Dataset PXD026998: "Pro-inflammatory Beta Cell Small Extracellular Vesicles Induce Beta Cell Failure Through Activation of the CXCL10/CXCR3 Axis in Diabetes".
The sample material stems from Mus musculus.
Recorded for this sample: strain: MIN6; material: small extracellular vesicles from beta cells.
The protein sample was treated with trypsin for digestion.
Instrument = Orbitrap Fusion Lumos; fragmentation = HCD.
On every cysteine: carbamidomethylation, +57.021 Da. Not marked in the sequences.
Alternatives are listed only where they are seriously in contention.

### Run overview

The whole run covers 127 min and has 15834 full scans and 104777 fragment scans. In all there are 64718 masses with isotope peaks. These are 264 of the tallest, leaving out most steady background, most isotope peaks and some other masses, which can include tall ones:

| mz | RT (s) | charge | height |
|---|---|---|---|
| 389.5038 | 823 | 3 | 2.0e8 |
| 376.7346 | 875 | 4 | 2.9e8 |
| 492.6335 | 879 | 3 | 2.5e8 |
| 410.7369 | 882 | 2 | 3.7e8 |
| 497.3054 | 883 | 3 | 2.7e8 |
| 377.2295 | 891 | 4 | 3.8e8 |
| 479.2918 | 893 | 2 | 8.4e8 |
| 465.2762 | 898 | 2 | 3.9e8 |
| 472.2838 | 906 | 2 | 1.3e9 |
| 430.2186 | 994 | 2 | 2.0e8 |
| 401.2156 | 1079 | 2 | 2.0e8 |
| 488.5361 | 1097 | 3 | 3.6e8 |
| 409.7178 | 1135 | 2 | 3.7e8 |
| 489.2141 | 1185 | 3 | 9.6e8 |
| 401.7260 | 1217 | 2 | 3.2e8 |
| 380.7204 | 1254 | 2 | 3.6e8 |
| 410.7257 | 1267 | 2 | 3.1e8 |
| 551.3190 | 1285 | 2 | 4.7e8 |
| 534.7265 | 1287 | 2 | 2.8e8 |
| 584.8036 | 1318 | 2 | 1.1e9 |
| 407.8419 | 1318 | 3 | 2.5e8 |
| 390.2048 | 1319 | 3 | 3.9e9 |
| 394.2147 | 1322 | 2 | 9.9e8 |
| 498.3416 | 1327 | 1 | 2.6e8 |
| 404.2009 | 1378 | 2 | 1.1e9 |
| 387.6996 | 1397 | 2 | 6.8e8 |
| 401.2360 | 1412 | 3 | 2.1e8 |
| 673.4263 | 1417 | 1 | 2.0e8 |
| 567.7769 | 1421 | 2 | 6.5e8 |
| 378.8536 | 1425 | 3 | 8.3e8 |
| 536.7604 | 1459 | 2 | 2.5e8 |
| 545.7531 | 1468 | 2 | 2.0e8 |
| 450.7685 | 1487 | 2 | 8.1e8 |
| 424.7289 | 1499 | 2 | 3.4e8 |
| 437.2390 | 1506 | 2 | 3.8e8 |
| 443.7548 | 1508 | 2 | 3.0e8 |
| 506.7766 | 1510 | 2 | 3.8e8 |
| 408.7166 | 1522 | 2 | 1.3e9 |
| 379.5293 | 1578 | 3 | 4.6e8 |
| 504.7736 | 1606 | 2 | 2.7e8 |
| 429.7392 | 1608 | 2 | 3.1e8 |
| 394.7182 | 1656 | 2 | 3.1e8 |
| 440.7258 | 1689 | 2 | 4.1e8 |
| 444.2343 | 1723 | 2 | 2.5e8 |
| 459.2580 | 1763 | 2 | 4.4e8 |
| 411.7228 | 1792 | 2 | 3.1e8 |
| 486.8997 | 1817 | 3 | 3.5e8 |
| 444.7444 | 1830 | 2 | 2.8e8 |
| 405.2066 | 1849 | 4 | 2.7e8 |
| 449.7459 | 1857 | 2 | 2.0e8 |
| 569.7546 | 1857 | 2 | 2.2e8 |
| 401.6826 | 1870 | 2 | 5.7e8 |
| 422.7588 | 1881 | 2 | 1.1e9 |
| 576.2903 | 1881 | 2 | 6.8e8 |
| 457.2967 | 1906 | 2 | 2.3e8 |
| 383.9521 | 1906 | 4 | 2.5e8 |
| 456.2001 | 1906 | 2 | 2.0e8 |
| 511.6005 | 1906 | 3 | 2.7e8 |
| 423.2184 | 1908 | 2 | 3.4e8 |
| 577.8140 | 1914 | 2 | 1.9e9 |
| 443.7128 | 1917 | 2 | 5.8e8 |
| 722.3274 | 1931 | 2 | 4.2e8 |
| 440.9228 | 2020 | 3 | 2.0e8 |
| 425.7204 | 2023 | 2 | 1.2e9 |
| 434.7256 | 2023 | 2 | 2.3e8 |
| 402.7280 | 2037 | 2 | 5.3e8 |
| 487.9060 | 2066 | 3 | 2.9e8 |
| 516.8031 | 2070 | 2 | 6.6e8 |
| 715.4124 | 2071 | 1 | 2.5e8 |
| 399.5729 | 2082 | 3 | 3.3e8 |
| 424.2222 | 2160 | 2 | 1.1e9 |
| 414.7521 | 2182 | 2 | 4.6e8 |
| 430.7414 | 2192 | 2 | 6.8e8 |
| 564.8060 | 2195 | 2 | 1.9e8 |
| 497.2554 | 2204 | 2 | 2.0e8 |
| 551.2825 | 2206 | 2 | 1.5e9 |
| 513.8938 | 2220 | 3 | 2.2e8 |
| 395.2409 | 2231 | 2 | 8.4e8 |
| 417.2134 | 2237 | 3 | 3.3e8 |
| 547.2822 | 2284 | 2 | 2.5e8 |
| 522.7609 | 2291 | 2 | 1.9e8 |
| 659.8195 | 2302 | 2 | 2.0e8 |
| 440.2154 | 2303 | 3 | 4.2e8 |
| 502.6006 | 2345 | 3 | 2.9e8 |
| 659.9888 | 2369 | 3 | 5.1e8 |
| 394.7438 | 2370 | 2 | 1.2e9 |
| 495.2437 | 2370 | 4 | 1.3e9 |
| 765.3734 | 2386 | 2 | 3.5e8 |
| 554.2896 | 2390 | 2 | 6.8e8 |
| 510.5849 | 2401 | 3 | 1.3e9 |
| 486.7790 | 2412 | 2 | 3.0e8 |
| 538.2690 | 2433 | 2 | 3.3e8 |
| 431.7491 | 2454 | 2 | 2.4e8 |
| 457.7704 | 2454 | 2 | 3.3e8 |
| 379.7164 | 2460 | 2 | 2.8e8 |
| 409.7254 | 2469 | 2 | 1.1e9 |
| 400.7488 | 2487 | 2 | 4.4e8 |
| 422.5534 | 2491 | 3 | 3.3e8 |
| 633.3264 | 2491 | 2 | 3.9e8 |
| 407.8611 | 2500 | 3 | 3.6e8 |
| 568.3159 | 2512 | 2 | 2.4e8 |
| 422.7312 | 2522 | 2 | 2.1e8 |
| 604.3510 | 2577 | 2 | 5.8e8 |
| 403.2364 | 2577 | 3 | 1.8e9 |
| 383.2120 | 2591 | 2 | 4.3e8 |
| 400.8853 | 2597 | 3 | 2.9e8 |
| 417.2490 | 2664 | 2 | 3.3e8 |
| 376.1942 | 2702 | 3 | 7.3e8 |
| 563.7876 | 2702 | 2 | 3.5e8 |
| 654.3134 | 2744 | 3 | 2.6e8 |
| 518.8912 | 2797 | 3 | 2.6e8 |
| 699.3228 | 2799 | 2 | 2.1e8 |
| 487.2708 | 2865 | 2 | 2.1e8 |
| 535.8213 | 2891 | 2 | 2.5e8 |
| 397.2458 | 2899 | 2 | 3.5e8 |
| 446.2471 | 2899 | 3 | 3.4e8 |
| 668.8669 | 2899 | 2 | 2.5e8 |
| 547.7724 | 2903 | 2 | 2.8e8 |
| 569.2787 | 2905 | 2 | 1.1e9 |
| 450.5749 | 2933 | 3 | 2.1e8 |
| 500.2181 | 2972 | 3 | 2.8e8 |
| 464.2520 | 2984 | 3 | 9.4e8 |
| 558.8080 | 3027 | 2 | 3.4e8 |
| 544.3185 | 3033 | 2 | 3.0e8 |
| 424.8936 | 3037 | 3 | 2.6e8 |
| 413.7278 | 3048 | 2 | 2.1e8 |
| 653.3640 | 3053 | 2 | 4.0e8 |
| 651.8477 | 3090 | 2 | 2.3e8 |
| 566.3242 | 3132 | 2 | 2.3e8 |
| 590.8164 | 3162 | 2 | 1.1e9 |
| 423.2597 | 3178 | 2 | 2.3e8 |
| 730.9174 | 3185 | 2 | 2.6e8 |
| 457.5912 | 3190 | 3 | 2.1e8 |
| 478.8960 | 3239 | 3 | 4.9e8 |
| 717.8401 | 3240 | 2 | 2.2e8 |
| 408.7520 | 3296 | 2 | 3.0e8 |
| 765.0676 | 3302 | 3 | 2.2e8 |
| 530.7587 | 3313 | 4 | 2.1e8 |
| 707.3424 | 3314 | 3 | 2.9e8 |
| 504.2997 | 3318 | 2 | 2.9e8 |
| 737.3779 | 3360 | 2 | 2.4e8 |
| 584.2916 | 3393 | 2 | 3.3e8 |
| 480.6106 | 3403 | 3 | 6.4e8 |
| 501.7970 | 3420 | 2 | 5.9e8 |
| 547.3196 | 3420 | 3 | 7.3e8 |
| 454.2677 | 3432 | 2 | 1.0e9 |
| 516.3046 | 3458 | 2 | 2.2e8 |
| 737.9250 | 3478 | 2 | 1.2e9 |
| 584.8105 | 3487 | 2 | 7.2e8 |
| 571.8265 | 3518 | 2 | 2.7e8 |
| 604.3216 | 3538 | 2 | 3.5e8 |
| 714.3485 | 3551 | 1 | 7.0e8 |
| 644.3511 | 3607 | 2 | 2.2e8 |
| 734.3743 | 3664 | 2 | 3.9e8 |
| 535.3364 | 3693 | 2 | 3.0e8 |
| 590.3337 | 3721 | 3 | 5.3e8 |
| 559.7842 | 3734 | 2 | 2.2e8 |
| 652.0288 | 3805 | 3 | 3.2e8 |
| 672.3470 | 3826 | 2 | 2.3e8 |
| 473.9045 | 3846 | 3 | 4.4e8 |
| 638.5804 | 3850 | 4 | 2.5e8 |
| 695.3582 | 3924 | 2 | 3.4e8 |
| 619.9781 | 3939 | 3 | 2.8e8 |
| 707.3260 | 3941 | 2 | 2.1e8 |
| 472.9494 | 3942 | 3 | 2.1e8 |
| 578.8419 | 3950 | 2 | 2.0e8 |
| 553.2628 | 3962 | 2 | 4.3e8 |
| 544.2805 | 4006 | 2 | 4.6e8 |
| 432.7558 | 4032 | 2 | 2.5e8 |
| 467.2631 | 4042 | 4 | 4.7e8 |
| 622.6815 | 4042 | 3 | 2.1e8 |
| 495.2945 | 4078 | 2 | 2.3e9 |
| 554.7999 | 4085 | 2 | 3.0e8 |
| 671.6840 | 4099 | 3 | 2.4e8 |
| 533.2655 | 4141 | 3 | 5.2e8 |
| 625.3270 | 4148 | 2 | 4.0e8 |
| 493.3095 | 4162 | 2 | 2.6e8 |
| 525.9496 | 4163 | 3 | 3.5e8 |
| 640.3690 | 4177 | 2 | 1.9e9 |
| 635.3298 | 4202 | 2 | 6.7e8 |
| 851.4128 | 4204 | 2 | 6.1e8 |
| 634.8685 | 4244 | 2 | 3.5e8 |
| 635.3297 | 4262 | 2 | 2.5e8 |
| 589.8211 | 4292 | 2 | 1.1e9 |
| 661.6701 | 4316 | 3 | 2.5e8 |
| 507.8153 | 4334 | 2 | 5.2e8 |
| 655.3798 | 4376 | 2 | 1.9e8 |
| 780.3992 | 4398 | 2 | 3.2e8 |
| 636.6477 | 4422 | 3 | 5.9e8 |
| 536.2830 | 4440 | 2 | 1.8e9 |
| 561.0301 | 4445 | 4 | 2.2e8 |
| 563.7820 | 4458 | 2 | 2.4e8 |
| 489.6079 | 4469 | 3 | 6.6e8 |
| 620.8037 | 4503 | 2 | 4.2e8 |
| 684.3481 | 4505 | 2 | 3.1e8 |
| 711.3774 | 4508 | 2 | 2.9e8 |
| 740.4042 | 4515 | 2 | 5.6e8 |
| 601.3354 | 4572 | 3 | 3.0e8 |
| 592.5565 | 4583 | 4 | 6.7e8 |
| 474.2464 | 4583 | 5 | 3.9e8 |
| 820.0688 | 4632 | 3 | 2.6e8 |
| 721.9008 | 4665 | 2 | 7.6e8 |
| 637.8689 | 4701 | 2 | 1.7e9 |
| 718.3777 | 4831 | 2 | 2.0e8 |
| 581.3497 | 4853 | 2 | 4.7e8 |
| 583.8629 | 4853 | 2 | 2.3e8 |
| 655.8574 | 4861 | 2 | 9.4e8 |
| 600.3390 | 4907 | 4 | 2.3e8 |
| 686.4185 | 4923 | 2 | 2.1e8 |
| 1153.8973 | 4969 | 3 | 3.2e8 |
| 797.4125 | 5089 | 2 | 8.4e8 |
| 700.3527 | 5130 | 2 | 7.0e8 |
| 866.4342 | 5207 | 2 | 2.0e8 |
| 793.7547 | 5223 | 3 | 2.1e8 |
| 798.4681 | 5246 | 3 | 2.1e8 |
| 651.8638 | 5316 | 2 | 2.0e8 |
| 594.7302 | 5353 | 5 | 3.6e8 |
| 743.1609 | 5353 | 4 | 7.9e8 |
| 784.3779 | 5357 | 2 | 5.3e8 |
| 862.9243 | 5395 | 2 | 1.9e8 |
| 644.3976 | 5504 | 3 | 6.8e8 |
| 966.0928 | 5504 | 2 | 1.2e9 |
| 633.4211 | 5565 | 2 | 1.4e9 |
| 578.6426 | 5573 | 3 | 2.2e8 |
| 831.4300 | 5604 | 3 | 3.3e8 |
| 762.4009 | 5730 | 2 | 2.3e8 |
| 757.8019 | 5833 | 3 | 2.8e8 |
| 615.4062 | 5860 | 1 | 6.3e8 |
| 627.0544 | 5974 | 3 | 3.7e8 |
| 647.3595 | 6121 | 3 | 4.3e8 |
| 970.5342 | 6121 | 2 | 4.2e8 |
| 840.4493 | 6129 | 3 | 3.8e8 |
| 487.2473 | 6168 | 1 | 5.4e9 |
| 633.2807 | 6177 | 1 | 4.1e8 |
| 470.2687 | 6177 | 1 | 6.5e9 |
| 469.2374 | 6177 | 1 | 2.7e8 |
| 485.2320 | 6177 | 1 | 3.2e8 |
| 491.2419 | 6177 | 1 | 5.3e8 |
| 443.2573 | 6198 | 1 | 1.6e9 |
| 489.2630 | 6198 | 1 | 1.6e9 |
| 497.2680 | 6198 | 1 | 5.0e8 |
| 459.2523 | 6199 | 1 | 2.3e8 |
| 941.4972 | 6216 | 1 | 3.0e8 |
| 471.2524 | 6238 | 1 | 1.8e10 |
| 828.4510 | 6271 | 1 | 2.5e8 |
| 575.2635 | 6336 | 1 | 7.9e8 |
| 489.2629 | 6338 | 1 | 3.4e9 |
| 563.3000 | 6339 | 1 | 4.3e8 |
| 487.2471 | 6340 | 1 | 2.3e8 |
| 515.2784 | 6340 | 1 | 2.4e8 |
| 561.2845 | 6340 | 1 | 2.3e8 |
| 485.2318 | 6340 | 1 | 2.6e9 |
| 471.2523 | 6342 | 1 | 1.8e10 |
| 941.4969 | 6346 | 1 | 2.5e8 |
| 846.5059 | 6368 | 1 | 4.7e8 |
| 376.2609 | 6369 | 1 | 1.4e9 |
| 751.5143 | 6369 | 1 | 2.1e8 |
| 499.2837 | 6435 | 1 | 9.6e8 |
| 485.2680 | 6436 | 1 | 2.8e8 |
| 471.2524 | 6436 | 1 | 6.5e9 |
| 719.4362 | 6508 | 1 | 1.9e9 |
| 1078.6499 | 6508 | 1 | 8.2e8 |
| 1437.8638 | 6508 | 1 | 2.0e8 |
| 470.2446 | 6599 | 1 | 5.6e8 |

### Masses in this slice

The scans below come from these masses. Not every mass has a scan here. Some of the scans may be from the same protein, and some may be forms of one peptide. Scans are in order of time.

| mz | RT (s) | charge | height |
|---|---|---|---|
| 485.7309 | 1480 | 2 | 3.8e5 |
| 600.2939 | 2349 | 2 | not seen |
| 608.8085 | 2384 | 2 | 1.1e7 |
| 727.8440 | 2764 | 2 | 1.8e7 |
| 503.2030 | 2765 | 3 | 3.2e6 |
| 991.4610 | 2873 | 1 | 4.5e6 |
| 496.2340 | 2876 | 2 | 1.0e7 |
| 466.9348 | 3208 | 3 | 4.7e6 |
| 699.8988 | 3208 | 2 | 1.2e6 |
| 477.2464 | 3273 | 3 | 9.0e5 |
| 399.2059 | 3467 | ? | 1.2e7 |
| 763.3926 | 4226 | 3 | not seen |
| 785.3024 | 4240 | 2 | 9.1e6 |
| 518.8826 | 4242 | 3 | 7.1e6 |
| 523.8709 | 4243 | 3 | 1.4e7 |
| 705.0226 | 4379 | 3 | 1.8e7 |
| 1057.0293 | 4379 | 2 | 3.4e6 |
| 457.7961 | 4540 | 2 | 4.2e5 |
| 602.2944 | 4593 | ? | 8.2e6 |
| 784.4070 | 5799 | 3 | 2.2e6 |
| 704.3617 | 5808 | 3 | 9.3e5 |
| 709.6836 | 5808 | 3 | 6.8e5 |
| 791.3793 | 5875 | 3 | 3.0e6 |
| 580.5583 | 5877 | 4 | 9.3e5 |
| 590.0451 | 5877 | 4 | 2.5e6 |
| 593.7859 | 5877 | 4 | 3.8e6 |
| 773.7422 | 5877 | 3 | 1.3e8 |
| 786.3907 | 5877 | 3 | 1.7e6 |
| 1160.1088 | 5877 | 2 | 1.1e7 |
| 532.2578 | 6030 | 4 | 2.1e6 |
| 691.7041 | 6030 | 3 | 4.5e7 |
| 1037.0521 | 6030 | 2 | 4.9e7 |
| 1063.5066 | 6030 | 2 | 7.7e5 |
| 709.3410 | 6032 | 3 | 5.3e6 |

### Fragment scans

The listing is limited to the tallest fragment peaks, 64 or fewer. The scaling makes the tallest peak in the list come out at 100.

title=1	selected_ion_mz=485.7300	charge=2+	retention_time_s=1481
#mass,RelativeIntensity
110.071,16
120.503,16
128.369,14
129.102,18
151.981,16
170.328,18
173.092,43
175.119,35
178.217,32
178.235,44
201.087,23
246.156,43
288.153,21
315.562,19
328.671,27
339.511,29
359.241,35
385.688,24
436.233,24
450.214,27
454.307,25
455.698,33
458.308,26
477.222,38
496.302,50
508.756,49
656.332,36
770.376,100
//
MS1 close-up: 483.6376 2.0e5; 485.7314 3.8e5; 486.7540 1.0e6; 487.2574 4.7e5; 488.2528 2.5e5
Possible identities: {"AENCHLAR": "confident, 99%"}
Peak identities: y1 (175.12); y2 (246.16); y3 (359.24); y4 (496.30); y5 (656.33); y5++ (328.67); y6 (770.38); y6++ (385.69); y7++ (450.21); b2 (201.09); a2 (173.09); precursor-NH3++ (477.22); H immonium (110.07)

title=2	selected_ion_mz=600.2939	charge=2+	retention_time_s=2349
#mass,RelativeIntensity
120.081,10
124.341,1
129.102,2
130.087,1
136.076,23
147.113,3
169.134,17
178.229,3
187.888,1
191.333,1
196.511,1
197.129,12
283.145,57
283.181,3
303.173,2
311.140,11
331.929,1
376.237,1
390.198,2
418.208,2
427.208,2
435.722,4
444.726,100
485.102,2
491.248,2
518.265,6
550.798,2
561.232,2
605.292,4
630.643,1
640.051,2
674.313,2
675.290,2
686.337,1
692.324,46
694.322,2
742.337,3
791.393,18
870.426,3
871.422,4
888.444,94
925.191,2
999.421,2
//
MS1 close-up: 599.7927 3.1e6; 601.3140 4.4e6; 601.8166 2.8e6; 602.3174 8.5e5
Possible identities: {"HRATESQENK": "likely, 75%", "something else": "unlikely, 25%"}
Peak identities: y1 (147.11); y3 (390.20); y4 (518.27); y5 (605.29); y1-H2O (129.10); y1-NH3 (130.09)

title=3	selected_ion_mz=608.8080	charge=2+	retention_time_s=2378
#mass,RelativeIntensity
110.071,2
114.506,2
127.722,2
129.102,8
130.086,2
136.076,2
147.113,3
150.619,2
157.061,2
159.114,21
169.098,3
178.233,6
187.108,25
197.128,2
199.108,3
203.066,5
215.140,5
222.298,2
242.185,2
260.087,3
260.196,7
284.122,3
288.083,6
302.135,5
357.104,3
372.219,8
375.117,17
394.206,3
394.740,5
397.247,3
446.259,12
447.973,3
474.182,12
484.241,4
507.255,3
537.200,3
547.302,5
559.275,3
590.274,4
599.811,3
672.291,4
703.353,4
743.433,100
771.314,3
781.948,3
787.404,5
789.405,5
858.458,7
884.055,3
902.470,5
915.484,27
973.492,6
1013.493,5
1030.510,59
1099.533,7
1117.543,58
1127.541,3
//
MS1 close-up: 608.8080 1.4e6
Possible identities: {"VSDGDPTVGELK": "confident, 99%"}
Peak identities: y1 (147.11); y2 (260.20); y4 (446.26); y7 (743.43); y7++ (372.22); y8 (858.46); y9 (915.48); y10 (1030.51); y11 (1117.54); y11++ (559.28); b2 (187.11); b3 (302.14); b5 (474.18); b7 (672.29); y1-H2O (129.10); y1-NH3 (130.09); y2-H2O (242.19); y10-NH3 (1013.49); y11-H2O (1099.53); b2-H2O (169.10); b3-H2O (284.12); a2 (159.11); precursor-H2O++ (599.81); PT internal (199.11); SD internal (203.07); SDG internal (260.09); DGD internal (288.08); SDGD internal (375.12); PTVGE internal (484.24)

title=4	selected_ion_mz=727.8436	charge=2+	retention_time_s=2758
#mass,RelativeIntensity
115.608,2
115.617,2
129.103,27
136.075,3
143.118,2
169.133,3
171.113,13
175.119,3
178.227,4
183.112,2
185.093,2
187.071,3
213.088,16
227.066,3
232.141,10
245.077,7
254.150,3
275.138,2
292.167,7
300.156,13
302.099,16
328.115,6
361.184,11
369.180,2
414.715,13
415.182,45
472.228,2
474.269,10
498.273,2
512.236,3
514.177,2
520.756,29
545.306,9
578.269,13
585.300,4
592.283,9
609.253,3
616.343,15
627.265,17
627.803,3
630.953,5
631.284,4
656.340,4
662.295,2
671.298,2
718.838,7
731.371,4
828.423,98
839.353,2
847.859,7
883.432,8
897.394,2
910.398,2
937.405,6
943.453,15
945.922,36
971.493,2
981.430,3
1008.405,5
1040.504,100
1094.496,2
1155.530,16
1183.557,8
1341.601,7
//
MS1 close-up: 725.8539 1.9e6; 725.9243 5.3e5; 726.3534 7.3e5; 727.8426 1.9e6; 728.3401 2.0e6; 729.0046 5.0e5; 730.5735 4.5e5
Possible identities: {"LGEDPDPDAAIEGR": "confident, 99%"}
Peak identities: y1 (175.12); y2 (232.14); y3 (361.18); y4 (474.27); y5 (545.31); y6 (616.34); y7 (731.37); y8 (828.42); y8++ (414.72); y9 (943.45); y9++ (472.23); y10 (1040.50); y10++ (520.76); y11 (1155.53); y11++ (578.27); y13 (1341.60); y13++ (671.30); b2 (171.11); b3 (300.16); b4 (415.18); b5 (512.24); b6 (627.27); b11 (1094.50); y13-H2O++ (662.30); b6-H2O (609.25); a2 (143.12); precursor-H2O++ (718.84); DP-CO internal (185.09); GE internal (187.07); DP internal (213.09); ED-H2O internal (227.07); ED internal (245.08); GED internal (302.10); DPD internal (328.12)

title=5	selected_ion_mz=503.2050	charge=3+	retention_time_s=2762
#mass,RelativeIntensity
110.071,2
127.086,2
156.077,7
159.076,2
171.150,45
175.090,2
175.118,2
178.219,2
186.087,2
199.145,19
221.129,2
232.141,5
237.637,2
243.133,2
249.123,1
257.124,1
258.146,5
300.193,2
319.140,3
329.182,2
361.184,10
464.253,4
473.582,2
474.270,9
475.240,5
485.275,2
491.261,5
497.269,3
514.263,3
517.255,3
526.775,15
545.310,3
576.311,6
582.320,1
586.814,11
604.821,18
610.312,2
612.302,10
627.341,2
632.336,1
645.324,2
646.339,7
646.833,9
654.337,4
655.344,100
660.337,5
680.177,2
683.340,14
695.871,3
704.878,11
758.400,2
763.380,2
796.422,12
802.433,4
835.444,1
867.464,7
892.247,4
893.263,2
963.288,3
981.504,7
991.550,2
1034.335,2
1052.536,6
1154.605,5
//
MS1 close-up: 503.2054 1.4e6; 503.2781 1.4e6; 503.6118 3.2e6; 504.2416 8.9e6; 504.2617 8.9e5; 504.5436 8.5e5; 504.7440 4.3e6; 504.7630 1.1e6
Possible identities: {"LGEDPDPDAAIEGR + an iron(III) ion in place of three protons (+52.911 Da) (site open)": "possible, 40%", "something else": "possible, 60%"}
Peak identities: y1 (175.12); y2 (232.14); y3 (361.18); y4 (474.27); y4++ (237.64); y5 (545.31); b6 (680.18); b8 (892.25); b9 (963.29); b10 (1034.34)

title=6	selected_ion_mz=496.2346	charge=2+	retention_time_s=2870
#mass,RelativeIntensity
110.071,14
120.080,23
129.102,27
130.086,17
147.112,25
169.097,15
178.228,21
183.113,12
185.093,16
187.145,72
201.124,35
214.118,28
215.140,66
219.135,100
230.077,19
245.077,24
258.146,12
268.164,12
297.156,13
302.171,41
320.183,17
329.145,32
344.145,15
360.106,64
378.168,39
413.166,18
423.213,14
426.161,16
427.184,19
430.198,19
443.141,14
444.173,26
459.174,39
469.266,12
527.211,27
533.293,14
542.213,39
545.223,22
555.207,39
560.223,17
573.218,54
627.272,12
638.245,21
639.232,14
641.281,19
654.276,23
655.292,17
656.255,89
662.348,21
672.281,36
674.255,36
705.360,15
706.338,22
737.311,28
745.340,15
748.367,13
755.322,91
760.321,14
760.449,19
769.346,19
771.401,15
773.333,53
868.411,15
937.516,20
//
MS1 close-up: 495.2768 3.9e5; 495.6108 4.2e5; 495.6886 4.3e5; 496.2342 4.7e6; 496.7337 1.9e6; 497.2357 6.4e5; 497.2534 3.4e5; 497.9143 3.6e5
Possible identities: {"GGVDDEVTLS": "confident, 99%"}
Peak identities: y2 (219.14); y3 (320.18); b3 (214.12); b4 (329.15); b5 (444.17); b6 (573.22); b7 (672.28); b8 (773.33); y2-H2O (201.12); y3-H2O (302.17); b5-H2O (426.16); b6-H2O (555.21); b7-H2O (654.28); b8-H2O (755.32); b9-H2O (868.41); a6 (545.22); a8 (745.34); DEV internal (344.15); DDE internal (360.11); VDDE internal (459.17)

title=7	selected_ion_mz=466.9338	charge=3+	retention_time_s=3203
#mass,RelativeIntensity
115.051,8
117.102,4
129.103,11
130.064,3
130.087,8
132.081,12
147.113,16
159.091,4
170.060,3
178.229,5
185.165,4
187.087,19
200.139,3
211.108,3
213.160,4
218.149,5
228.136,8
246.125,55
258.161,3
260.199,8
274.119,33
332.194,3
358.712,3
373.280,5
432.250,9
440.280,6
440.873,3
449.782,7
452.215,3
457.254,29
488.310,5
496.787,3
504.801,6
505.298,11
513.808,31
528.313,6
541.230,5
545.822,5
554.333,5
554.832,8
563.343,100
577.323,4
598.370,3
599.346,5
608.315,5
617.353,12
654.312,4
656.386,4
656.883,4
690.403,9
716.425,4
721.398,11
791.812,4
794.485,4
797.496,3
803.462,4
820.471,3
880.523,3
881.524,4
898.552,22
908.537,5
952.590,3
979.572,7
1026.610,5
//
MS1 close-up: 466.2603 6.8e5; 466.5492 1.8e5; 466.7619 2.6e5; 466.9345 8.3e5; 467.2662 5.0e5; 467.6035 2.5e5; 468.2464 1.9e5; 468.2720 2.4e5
Possible identities: {"SWVQTLRPVNAK": "confident, 99%"}
Peak identities: y1 (147.11); y2 (218.15); y3 (332.19); y5 (528.31); y7 (797.50); y8 (898.55); y8++ (449.78); y9 (1026.61); y9++ (513.81); y10++ (563.34); y11++ (656.39); b2 (274.12); y1-H2O (129.10); y1-NH3 (130.09); y2-H2O (200.14); y8-NH3 (881.52); y9-H2O++ (504.80); y9-NH3++ (505.30); y10-H2O++ (554.33); y10-NH3++ (554.83); a2 (246.13); VQ internal (228.14); W immonium (159.09); y11++ iso1 (656.88)

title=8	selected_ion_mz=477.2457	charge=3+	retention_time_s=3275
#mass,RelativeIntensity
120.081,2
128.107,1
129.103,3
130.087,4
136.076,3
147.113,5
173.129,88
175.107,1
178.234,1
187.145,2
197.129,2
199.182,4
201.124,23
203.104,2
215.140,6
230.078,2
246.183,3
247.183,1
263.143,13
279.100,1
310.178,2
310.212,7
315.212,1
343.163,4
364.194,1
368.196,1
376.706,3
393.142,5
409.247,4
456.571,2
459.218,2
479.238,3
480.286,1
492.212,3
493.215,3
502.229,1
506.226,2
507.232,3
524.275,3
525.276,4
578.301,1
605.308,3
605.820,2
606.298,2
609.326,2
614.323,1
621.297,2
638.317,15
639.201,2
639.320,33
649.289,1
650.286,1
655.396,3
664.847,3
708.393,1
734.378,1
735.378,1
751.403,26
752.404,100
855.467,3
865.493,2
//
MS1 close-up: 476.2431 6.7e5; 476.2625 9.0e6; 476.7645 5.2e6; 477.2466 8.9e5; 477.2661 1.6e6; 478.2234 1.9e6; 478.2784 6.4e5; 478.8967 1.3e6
Possible identities: {"TTEDKFVEGLYK": "probable, 90%"}
Peak identities: y1 (147.11); y2 (310.18); y4 (480.29); y5 (609.33); y6 (708.39); y7 (855.47); y10++ (614.32); y11++ (664.85); b2 (203.10); y1-H2O (129.10); y1-NH3 (130.09); y10-H2O++ (605.31); a2 (175.11); F immonium (120.08); Y immonium (136.08)

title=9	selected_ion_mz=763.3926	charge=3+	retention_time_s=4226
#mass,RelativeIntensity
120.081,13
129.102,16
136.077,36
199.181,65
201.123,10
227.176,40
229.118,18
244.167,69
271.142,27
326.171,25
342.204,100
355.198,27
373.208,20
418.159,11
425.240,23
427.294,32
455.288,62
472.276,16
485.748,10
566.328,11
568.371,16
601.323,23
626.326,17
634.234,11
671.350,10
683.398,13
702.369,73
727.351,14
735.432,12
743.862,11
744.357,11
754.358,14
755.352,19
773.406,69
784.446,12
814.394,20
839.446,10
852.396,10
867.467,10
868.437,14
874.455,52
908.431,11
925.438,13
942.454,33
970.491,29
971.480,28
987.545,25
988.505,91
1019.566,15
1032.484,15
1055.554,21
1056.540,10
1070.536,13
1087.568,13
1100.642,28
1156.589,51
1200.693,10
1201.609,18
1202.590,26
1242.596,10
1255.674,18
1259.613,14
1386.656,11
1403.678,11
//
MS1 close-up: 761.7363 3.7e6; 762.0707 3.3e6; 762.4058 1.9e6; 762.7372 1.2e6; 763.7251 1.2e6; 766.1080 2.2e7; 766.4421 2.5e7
Possible identities: {"IIDIIDTTGSGDVNTATEVEPK": "confident, 99%"}
Peak identities: y2 (244.17); y3 (373.21); y4 (472.28); y5 (601.32); y6 (702.37); y7 (773.41); y8 (874.46); y9 (988.51); y10 (1087.57); y11 (1202.59); y12 (1259.61); y14 (1403.68); b2 (227.18); b3 (342.20); b4 (455.29); b5 (568.37); b6 (683.40); b7 (784.45); b12 (1201.61); y1-H2O (129.10); y3-H2O (355.20); y9-H2O (970.49); y9-NH3 (971.48); y9-H2O++ (485.75); y10-NH3 (1070.54); y12-NH3 (1242.60); y14-NH3 (1386.66); y15-H2O++ (743.86); y15-NH3++ (744.36); y17-NH3++ (852.40); y18-H2O++ (908.43); a2 (199.18); a4 (427.29); ID-CO internal (201.12); ID internal (229.12); VEP internal (326.17)

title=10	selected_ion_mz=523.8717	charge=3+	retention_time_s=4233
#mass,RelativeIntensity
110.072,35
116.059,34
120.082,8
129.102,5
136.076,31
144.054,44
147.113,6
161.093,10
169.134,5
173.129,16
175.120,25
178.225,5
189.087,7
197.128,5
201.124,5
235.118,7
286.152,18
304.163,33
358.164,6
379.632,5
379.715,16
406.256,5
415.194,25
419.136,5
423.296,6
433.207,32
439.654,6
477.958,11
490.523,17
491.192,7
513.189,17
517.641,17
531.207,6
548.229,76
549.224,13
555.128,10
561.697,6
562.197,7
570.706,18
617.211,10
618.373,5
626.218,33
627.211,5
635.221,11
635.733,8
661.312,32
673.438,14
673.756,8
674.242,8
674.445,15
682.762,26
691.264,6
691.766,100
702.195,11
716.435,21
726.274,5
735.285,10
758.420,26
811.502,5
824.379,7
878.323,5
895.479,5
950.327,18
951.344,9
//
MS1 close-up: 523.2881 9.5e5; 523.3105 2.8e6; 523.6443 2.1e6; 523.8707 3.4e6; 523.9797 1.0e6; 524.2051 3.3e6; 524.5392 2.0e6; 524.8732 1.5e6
Possible identities: {"TSLEDFYLDEER with an iron(III) ion in place of three protons (+52.911 Da); the site is not settled": "probable, 90%"}
Peak identities: y1 (175.12); y2 (304.16); y3 (433.21); y4 (548.23); y5 (661.31); y6 (824.38); y10++ (691.26); b2 (189.09); y2-H2O (286.15); y3-H2O (415.19); y4-NH3 (531.21); y11-NH3++ (726.27); a2 (161.09); LDE internal (358.16); F immonium (120.08); Y immonium (136.08)

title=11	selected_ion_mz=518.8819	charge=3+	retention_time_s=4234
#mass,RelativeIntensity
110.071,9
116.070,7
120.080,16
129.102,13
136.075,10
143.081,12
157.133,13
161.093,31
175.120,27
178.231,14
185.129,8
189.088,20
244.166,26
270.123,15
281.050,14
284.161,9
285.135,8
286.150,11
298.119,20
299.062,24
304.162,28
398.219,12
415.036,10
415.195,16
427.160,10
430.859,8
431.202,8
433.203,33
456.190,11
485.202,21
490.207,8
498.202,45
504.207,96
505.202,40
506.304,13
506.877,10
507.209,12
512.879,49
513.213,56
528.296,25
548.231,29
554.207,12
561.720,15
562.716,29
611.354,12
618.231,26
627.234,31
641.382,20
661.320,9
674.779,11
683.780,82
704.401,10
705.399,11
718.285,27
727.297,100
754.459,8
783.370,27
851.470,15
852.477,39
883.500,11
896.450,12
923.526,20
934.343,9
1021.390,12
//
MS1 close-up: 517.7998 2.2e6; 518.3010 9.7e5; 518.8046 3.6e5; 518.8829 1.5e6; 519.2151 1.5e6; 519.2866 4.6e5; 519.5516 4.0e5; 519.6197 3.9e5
Relative to scan 10, the neutral mass is about 14.97 Da lighter. Shared peaks include that scan's b2, y1, y2, y3, y4 and y5. Shifted by that mass, divided by the ion's charge: that scan's y10++ to 683.78.
Possible identities: {"TSLEDFYLDEER and a calcium ion in place of two protons (+37.947 Da), position not fixed by the fragments": "probable, 90%"}
Peak identities: y1 (175.12); y2 (304.16); y3 (433.20); y4 (548.23); y5 (661.32); y8++ (562.72); y9++ (627.23); y10++ (683.78); y10+++ (456.19); y11++ (727.30); y11+++ (485.20); b2 (189.09); y2-H2O (286.15); y3-H2O (415.20); y8-NH3++ (554.21); y9-H2O++ (618.23); y10-H2O++ (674.78); y11-H2O++ (718.29); b3-H2O (284.16); a2 (161.09); precursor-H2O+++ (512.88); precursor-NH3+++ (513.21); F immonium (120.08); Y immonium (136.08)

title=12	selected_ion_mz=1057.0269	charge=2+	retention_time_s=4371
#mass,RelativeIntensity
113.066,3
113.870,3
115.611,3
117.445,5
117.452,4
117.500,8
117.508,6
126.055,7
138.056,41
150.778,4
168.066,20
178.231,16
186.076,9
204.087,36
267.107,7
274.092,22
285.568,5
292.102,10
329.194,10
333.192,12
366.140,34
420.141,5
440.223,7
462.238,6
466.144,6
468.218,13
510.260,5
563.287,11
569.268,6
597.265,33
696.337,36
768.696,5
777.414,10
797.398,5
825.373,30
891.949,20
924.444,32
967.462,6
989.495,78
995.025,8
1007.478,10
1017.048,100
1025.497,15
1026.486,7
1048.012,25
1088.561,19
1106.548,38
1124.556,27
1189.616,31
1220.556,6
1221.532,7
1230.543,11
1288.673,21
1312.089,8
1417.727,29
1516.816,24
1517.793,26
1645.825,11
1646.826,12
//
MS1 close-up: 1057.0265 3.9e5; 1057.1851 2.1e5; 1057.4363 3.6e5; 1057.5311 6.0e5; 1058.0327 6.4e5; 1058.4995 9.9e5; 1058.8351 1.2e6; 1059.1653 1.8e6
Possible identities: {"SSGVHEVEVTVPDTITEWK": "confident, 99%"}
Peak identities: y2 (333.19); y3 (462.24); y4 (563.29); y6 (777.41); y8 (989.50); y9 (1088.56); y10 (1189.62); y11 (1288.67); y12 (1417.73); y13 (1516.82); y14 (1645.83); y15++ (891.95); b5 (468.22); b6 (597.27); b7 (696.34); b8 (825.37); b9 (924.44); b10 (1025.50); b11 (1124.56); b10-H2O (1007.48); b11-H2O (1106.55); a5 (440.22); a6 (569.27); precursor-H2O++ (1048.01); HE internal (267.11); y14 iso1 (1646.83)

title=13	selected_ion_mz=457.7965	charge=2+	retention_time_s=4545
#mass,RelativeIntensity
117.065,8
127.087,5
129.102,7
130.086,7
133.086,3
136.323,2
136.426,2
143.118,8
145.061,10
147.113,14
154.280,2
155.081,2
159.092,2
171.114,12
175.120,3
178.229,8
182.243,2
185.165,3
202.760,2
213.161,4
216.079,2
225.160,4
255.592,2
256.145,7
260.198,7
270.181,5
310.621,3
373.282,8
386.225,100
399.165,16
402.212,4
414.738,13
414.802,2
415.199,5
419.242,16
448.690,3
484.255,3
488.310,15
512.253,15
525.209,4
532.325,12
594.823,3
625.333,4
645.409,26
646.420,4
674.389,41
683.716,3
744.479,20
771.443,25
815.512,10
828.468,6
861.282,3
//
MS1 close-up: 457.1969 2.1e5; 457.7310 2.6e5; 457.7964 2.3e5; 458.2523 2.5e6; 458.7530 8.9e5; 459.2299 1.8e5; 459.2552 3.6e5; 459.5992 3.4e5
Possible identities: {"VAVLIPFR": "probable, 95%"}
Peak identities: y1 (175.12); y3 (419.24); y4 (532.33); y5 (645.41); y6 (744.48); y7 (815.51); b2 (171.11); b3 (270.18); y3-NH3 (402.21); a2 (143.12)
Probably co-isolated: SGPWDLLK, 2+, precursor 458.25. Ions: b2 (145.06); y1 (147.11); y2 (260.20); y3 (373.28); y4 (488.31); y5 (674.39); y6 (771.44); y7 (828.47)

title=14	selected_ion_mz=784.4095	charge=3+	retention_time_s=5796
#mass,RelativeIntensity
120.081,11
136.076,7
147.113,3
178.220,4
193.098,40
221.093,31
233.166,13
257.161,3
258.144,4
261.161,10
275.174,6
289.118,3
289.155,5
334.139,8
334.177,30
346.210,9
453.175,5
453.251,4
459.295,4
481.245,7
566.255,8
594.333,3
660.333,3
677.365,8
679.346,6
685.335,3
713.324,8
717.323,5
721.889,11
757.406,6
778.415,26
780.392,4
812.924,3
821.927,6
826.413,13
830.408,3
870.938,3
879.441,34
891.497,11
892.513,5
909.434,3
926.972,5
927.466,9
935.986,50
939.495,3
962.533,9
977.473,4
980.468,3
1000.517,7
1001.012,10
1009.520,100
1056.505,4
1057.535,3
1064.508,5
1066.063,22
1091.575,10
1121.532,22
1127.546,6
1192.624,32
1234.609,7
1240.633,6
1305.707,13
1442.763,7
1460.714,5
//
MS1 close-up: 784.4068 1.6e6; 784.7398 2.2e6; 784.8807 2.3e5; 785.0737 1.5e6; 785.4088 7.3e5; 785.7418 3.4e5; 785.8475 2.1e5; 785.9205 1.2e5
Possible identities: {"GYIFIDEAHITEALTW[Dioxidation]LAQK": "probable, 90%"}
Peak identities: y1 (147.11); y2 (275.17); y3 (346.21); y4 (459.30); y5 (677.37); y6 (778.42); y7 (891.50); y8 (962.53); y9 (1091.58); y10 (1192.62); y11 (1305.71); y12 (1442.76); y12++ (721.89); y13++ (757.41); y14++ (821.93); y15++ (879.44); y16++ (935.99); y17++ (1009.52); y18++ (1066.06); b2 (221.09); b3 (334.18); b4 (481.25); b5 (594.33); b8 (909.43); b13 (1460.71); y2-H2O (257.16); y2-NH3 (258.14); y5-NH3 (660.33); y14-H2O++ (812.92); y15-NH3++ (870.94); y16-H2O++ (926.97); y16-NH3++ (927.47); y17-H2O++ (1000.52); y17-NH3++ (1001.01); a2 (193.10); a4 (453.25); IF-CO internal (233.17); IF internal (261.16); DEAH internal (453.18); F immonium (120.08); Y immonium (136.08)

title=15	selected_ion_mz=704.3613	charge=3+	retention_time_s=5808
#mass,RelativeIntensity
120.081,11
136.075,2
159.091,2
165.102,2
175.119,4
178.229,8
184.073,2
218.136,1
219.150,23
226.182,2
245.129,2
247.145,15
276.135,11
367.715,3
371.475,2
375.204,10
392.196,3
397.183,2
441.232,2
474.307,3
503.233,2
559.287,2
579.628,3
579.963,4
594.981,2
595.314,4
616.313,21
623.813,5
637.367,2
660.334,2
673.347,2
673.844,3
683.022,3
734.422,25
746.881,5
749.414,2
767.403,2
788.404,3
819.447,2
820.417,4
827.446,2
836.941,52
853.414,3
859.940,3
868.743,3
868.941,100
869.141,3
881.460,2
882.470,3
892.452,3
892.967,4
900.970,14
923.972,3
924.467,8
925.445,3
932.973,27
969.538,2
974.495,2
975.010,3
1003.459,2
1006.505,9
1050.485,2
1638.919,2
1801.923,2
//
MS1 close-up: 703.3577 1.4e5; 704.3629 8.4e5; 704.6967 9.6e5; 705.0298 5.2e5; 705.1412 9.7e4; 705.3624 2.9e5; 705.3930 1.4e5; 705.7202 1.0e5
Possible identities: {"VFQPFFVELTM[Oxidation]PYSVIR and a sodium ion in place of a proton (+21.982 Da), position not fixed by the fragments": "probable, 90%"}
Peak identities: y1 (175.12); y4 (474.31); y5 (637.37); y6 (734.42); y6++ (367.72); y7 (881.46); y7++ (441.23); y10++ (623.81); y11++ (673.35); y12++ (746.88); y13++ (820.42); y14++ (868.94); y14+++ (579.63); y15++ (932.97); y16++ (1006.51); b2 (247.15); b3 (375.20); y14-CH4SO++ (836.94); y14-H2O++ (859.94); y15-CH4SO++ (900.97); y15-H2O++ (923.97); y15-NH3++ (924.47); a2 (219.15); PF internal (245.13); FQ internal (276.14); PFF internal (392.20); F immonium (120.08); Y immonium (136.08); y14+++ iso1 (579.96); y11++ iso1 (673.84); y7 iso1 (882.47)

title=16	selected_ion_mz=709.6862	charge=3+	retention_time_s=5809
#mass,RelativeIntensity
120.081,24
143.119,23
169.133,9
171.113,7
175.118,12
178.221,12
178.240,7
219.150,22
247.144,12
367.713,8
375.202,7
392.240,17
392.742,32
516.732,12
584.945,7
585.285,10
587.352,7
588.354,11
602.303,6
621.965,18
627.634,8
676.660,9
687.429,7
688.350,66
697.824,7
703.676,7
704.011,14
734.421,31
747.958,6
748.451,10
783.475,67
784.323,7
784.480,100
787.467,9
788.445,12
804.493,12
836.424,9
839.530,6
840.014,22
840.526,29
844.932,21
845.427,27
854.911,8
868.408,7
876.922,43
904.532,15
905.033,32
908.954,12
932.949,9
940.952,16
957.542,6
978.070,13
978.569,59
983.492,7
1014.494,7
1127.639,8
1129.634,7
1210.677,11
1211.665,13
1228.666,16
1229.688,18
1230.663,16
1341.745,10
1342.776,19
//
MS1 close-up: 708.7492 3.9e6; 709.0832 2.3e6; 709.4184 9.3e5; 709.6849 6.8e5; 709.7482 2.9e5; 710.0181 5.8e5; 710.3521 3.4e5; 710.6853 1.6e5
Possible identities: {"VFQPFFVELTM[Oxidation]PYSVIR + a potassium ion in place of a proton (+37.956 Da) (site open)": "possible, 40%", "something else": "possible, 60%"}
Peak identities: y1 (175.12); y6 (734.42); y6++ (367.71); y14++ (876.92); y15++ (940.95); y15+++ (627.63); y16++ (1014.49); y16+++ (676.66); b2 (247.14); b3 (375.20); y14-NH3++ (868.41); y15-CH4SO++ (908.95); b5-NH3 (602.30); a2 (219.15); precursor-CH4SO+++ (688.35); precursor-H2O+++ (703.68); precursor-NH3+++ (704.01); F immonium (120.08)

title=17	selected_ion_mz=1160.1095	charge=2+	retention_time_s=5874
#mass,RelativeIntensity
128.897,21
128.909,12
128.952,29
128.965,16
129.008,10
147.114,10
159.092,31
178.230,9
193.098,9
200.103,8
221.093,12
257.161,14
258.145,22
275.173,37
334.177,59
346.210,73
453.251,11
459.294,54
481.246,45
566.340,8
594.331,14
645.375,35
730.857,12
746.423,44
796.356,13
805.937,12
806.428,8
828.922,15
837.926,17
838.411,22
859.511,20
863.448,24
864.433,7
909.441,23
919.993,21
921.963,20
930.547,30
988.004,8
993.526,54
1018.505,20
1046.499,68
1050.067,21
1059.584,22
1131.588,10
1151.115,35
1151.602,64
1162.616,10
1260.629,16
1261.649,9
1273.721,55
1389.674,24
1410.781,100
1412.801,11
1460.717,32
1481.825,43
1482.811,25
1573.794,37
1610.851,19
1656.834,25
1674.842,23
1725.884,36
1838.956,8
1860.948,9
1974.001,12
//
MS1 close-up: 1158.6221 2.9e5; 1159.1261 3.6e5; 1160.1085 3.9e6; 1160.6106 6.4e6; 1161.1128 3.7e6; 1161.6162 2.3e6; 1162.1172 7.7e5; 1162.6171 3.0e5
Relative to scan 14, this peptide measures about 32.00 Da lighter. Recurring here: scan 14's b4, b5, b8, b13, y1, y2, y3 and y4. Shifted by that mass: that scan's y5 to 645.38, y6 to 746.42, y7 to 859.51, y8 to 930.55, y9 to 1059.58.
Possible identities: {"GYIFIDEAHITEALTWLAQK": "confident, 99%"}
Peak identities: y1 (147.11); y2 (275.17); y3 (346.21); y4 (459.29); y5 (645.38); y6 (746.42); y7 (859.51); y8 (930.55); y9 (1059.58); y11 (1273.72); y12 (1410.78); y13 (1481.83); y14 (1610.85); y14++ (805.94); y15 (1725.88); y15++ (863.45); y16 (1838.96); y16++ (919.99); y17++ (993.53); y18++ (1050.07); y19++ (1131.59); b2 (221.09); b3 (334.18); b4 (481.25); b5 (594.33); b7 (838.41); b8 (909.44); b9 (1046.50); b11 (1260.63); b12 (1389.67); b13 (1460.72); b13++ (730.86); b14 (1573.79); b15 (1674.84); b15++ (837.93); b17 (1974.00); y2-H2O (257.16); y2-NH3 (258.15); b15-H2O (1656.83); b15-H2O++ (828.92); b16-H2O++ (921.96); a2 (193.10); a4 (453.25); a5 (566.34); a9 (1018.51); precursor-H2O++ (1151.12); precursor-NH3++ (1151.60); AQ internal (200.10); W immonium (159.09)

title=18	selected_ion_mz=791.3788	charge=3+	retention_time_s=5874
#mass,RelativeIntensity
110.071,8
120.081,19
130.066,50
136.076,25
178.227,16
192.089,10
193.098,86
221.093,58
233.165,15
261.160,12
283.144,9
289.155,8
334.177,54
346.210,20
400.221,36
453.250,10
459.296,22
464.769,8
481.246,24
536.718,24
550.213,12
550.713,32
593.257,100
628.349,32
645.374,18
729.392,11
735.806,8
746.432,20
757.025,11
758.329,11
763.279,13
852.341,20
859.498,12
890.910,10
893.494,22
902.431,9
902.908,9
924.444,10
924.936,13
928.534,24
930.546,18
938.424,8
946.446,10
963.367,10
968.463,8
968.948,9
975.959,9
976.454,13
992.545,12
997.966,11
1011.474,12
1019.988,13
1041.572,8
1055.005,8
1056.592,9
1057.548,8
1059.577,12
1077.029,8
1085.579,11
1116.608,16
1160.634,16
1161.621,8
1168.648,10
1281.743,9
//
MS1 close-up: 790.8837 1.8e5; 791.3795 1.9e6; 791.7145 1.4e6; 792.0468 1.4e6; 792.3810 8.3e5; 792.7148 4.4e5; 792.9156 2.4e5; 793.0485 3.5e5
Compared with scan 17, the neutral mass is about 52.91 Da heavier. Shared peaks include scan 17's b4, y3, y4, y5, y6, y7, y8 and y9. Shifted by that mass, divided by the ion's charge: scan 17's y16++ to 946.45, y17++ to 1019.99.
Possible identities: {"GYIFIDEAHITEALTWLAQK plus an iron(III) ion in place of three protons (+52.911 Da), site not determined": "probable, 90%"}
Peak identities: y3 (346.21); y4 (459.30); y5 (645.37); y6 (746.43); y7 (859.50); y8 (930.55); y9 (1059.58); y10 (1160.63); y16++ (946.45); y17++ (1019.99); b2 (221.09); b3 (334.18); b4 (481.25); b9++ (550.21); y5-NH3 (628.35); y6-NH3 (729.39); y9-H2O (1041.57); y17-NH3++ (1011.47); a2 (193.10); a4 (453.25); IF-CO internal (233.17); IF internal (261.16); H immonium (110.07); F immonium (120.08); Y immonium (136.08)

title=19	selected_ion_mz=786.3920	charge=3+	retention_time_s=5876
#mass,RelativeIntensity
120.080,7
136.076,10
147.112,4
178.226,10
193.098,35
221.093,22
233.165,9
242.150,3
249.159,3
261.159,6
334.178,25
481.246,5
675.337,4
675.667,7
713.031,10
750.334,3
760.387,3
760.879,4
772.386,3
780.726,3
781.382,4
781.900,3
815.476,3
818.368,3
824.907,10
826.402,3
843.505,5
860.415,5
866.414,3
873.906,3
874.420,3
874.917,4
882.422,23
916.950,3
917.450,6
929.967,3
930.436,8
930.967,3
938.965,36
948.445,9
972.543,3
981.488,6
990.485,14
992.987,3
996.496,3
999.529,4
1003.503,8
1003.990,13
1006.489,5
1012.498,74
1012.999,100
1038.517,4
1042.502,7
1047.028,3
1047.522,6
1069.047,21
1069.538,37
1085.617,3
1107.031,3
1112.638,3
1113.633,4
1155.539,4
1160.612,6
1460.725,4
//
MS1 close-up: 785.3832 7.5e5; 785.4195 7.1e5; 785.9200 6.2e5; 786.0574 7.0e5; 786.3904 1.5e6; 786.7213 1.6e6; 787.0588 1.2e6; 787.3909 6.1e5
Possible identities: none found

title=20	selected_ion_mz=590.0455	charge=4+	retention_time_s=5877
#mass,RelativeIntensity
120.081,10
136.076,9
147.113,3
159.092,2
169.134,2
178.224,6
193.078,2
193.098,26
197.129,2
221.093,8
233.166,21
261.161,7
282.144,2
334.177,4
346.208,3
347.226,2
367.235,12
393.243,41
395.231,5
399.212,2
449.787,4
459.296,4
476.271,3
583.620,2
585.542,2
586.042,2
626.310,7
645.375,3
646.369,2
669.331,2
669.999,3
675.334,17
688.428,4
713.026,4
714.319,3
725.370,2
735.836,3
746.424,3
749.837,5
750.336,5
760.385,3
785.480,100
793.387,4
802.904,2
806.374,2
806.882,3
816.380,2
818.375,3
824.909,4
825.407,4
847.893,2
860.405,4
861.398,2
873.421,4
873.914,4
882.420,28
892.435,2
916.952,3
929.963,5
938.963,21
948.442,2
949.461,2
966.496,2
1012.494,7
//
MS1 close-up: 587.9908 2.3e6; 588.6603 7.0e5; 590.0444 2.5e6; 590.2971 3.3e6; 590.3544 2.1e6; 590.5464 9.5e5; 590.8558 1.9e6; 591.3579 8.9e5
Relative to scan 17, the neutral mass is about 37.95 Da heavier. Shared peaks include that scan's b2, b3, y1, y3, y4, y5 and y6. Shifted by that mass, divided by the ion's charge: scan 17's b13++ to 749.84, y14++ to 824.91, y15++ to 882.42, y16++ to 938.96, y17++ to 1012.49.
Possible identities: {"GYIFIDEAHITEALTWLAQK, carrying a calcium ion in place of two protons (+37.947 Da) at an undetermined site": "probable, 90%"}
Peak identities: y1 (147.11); y3 (346.21); y4 (459.30); y5 (645.38); y6 (746.42); y13++ (760.39); y14++ (824.91); y15++ (882.42); y16++ (938.96); y16+++ (626.31); y17++ (1012.49); y17+++ (675.33); y18+++ (713.03); b2 (221.09); b3 (334.18); b12++ (714.32); b13++ (749.84); b14++ (806.37); y15-H2O++ (873.42); y15-NH3++ (873.91); y16-H2O++ (929.96); b15-H2O++ (847.89); a2 (193.10); precursor-H2O++++ (585.54); IF-CO internal (233.17); IF internal (261.16); F immonium (120.08); Y immonium (136.08); W immonium (159.09); b13++ iso1 (750.34); b14++ iso1 (806.88); y14++ iso1 (825.41)

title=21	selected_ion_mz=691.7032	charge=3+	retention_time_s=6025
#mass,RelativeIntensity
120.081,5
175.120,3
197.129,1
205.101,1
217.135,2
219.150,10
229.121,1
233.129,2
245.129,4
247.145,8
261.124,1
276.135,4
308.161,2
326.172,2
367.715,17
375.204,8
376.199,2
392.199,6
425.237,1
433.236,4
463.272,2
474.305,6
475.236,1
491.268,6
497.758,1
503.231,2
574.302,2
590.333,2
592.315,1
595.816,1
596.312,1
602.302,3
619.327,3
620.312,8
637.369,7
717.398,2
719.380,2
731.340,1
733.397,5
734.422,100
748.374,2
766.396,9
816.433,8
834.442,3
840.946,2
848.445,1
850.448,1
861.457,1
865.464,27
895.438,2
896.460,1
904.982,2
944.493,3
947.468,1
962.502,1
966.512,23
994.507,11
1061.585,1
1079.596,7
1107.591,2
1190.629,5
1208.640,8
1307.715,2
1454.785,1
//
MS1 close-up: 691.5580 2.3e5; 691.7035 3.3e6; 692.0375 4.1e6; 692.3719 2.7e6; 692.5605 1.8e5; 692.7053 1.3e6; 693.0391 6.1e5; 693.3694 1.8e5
Relative to scan 15, the neutral mass is about 37.97 Da lighter. Recurring here: that scan's b2, b3, y1, y4, y5, y6 and y6++.
Possible identities: {"VFQPFFVELTMPYSVIR": "confident, 99%"}
Peak identities: y1 (175.12); y4 (474.31); y5 (637.37); y6 (734.42); y6++ (367.72); y7++ (433.24); y8 (966.51); y9 (1079.60); y11 (1307.72); y12 (1454.79); b2 (247.15); b3 (375.20); b5 (619.33); b6 (766.40); b7 (865.46); b8 (994.51); b9 (1107.59); b10 (1208.64); y6-NH3 (717.40); y9-H2O (1061.59); y10-H2O++ (595.82); y10-NH3++ (596.31); y12-NH3++ (719.38); y14-H2O++ (840.95); y15-H2O++ (904.98); b5-NH3 (602.30); b7-NH3 (848.45); b10-H2O (1190.63); a2 (219.15); PF-CO internal (217.14); VE internal (229.12); PY-CO internal (233.13); PF internal (245.13); PY internal (261.12); FQ internal (276.14); PFF internal (392.20); PFFV internal (491.27); PFFVE internal (620.31); PFFVEL internal (733.40); F immonium (120.08)

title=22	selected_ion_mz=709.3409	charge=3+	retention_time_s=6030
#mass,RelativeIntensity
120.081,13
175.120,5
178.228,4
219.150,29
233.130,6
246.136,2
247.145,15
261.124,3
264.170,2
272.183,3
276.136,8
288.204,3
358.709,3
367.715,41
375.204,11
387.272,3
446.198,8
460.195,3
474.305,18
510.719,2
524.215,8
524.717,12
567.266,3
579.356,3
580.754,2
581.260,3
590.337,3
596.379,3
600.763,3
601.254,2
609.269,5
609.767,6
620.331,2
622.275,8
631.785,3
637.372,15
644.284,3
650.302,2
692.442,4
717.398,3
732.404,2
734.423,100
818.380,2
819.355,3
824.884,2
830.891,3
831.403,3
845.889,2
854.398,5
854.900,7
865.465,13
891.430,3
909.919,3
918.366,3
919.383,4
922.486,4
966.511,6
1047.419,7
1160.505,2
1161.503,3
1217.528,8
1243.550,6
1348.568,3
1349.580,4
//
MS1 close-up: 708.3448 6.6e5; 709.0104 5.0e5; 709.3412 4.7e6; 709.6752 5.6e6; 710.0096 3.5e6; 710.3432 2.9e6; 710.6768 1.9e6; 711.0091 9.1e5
Relative to scan 21, the neutral mass is about 52.91 Da heavier. Recurring here: that scan's b3, b7, y1, y4, y5, y6, y6++ and y8. Moved by the same mass: that scan's b8 to 1047.42, b9 to 1160.51.
Possible identities: {"VFQPFFVELTMPYSVIR plus an iron(III) ion in place of three protons (+52.911 Da), site not determined": "probable, 90%"}
Peak identities: y1 (175.12); y2 (288.20); y3 (387.27); y4 (474.31); y5 (637.37); y6 (734.42); y6++ (367.72); y8 (966.51); b2 (247.15); b3 (375.20); b7 (865.47); b8 (1047.42); b9 (1160.51); y6-NH3 (717.40); y6-H2O++ (358.71); y10-H2O++ (622.28); b10-H2O (1243.55); a2 (219.15); PY-CO internal (233.13); PY internal (261.12); FQ internal (276.14); F immonium (120.08)

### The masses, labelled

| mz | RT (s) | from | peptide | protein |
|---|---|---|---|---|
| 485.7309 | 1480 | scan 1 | AENCHLAR | - |
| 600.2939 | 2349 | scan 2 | HRATESQENK (uncertain) | Kif4-ps, if the peptide is right |
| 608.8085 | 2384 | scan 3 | VSDGDPTVGELK | - |
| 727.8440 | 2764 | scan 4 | LGEDPDPDAAIEGR | - |
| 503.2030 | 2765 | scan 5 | LGEDPDPDAAIEGR with an iron(III) ion in place of three protons (+52.911 Da) (unlocalised) (only a guess) | - |
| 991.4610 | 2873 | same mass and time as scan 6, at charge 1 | GGVDDEVTLS | - |
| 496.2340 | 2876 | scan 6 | GGVDDEVTLS | - |
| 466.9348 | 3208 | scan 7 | SWVQTLRPVNAK | Tpp2 |
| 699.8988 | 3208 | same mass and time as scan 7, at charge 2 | SWVQTLRPVNAK | Tpp2 |
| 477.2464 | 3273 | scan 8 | TTEDKFVEGLYK | - |
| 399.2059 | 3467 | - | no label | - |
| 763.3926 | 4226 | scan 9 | IIDIIDTTGSGDVNTATEVEPK | Tpp2 |
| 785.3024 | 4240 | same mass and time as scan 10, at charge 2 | TSLEDFYLDEER, carrying an iron(III) ion in place of three protons (+52.911 Da) at an undetermined site | - |
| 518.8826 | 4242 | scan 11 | TSLEDFYLDEER plus a calcium ion in place of two protons (+37.947 Da), site not determined | - |
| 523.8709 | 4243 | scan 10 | TSLEDFYLDEER, carrying an iron(III) ion in place of three protons (+52.911 Da) at an undetermined site | - |
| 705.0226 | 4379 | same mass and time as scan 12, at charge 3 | SSGVHEVEVTVPDTITEWK | - |
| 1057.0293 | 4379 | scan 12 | SSGVHEVEVTVPDTITEWK | - |
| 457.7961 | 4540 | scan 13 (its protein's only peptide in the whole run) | VAVLIPFR | B4galt6 (or a close relative) (rests on one peptide) |
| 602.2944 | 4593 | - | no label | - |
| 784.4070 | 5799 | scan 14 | GYIFIDEAHITEALTW[Dioxidation]LAQK | - |
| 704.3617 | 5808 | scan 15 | VFQPFFVELTM[Oxidation]PYSVIR and a sodium ion in place of a proton (+21.982 Da), position not fixed by the fragments | - |
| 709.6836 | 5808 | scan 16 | VFQPFFVELTM[Oxidation]PYSVIR plus a potassium ion in place of a proton (+37.956 Da), site not determined (only a guess) | - |
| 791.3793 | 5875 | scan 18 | GYIFIDEAHITEALTWLAQK and an iron(III) ion in place of three protons (+52.911 Da), position not fixed by the fragments | - |
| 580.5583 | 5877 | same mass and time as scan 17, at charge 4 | GYIFIDEAHITEALTWLAQK | - |
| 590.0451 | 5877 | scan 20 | GYIFIDEAHITEALTWLAQK with a calcium ion in place of two protons (+37.947 Da) (unlocalised) | - |
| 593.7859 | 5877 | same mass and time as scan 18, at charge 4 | GYIFIDEAHITEALTWLAQK + an iron(III) ion in place of three protons (+52.911 Da) (site open) | - |
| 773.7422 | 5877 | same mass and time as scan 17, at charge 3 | GYIFIDEAHITEALTWLAQK | - |
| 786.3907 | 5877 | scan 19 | no label | - |
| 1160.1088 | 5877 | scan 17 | GYIFIDEAHITEALTWLAQK | - |
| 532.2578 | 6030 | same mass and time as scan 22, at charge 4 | VFQPFFVELTMPYSVIR + an iron(III) ion in place of three protons (+52.911 Da) (site open) | - |
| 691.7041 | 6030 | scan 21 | VFQPFFVELTMPYSVIR | - |
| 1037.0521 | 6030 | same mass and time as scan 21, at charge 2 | VFQPFFVELTMPYSVIR | - |
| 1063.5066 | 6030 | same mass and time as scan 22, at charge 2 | VFQPFFVELTMPYSVIR with an iron(III) ion in place of three protons (+52.911 Da) (unlocalised) | - |
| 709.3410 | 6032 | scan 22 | VFQPFFVELTMPYSVIR with an iron(III) ion in place of three protons (+52.911 Da) (unlocalised) | - |

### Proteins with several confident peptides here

- Scans 7 and 9: 2 peptides of Tripeptidyl-peptidase 2 (Tpp2, Q64514). These scans cover residues 64-85 and 792-803 of its 1262 residues.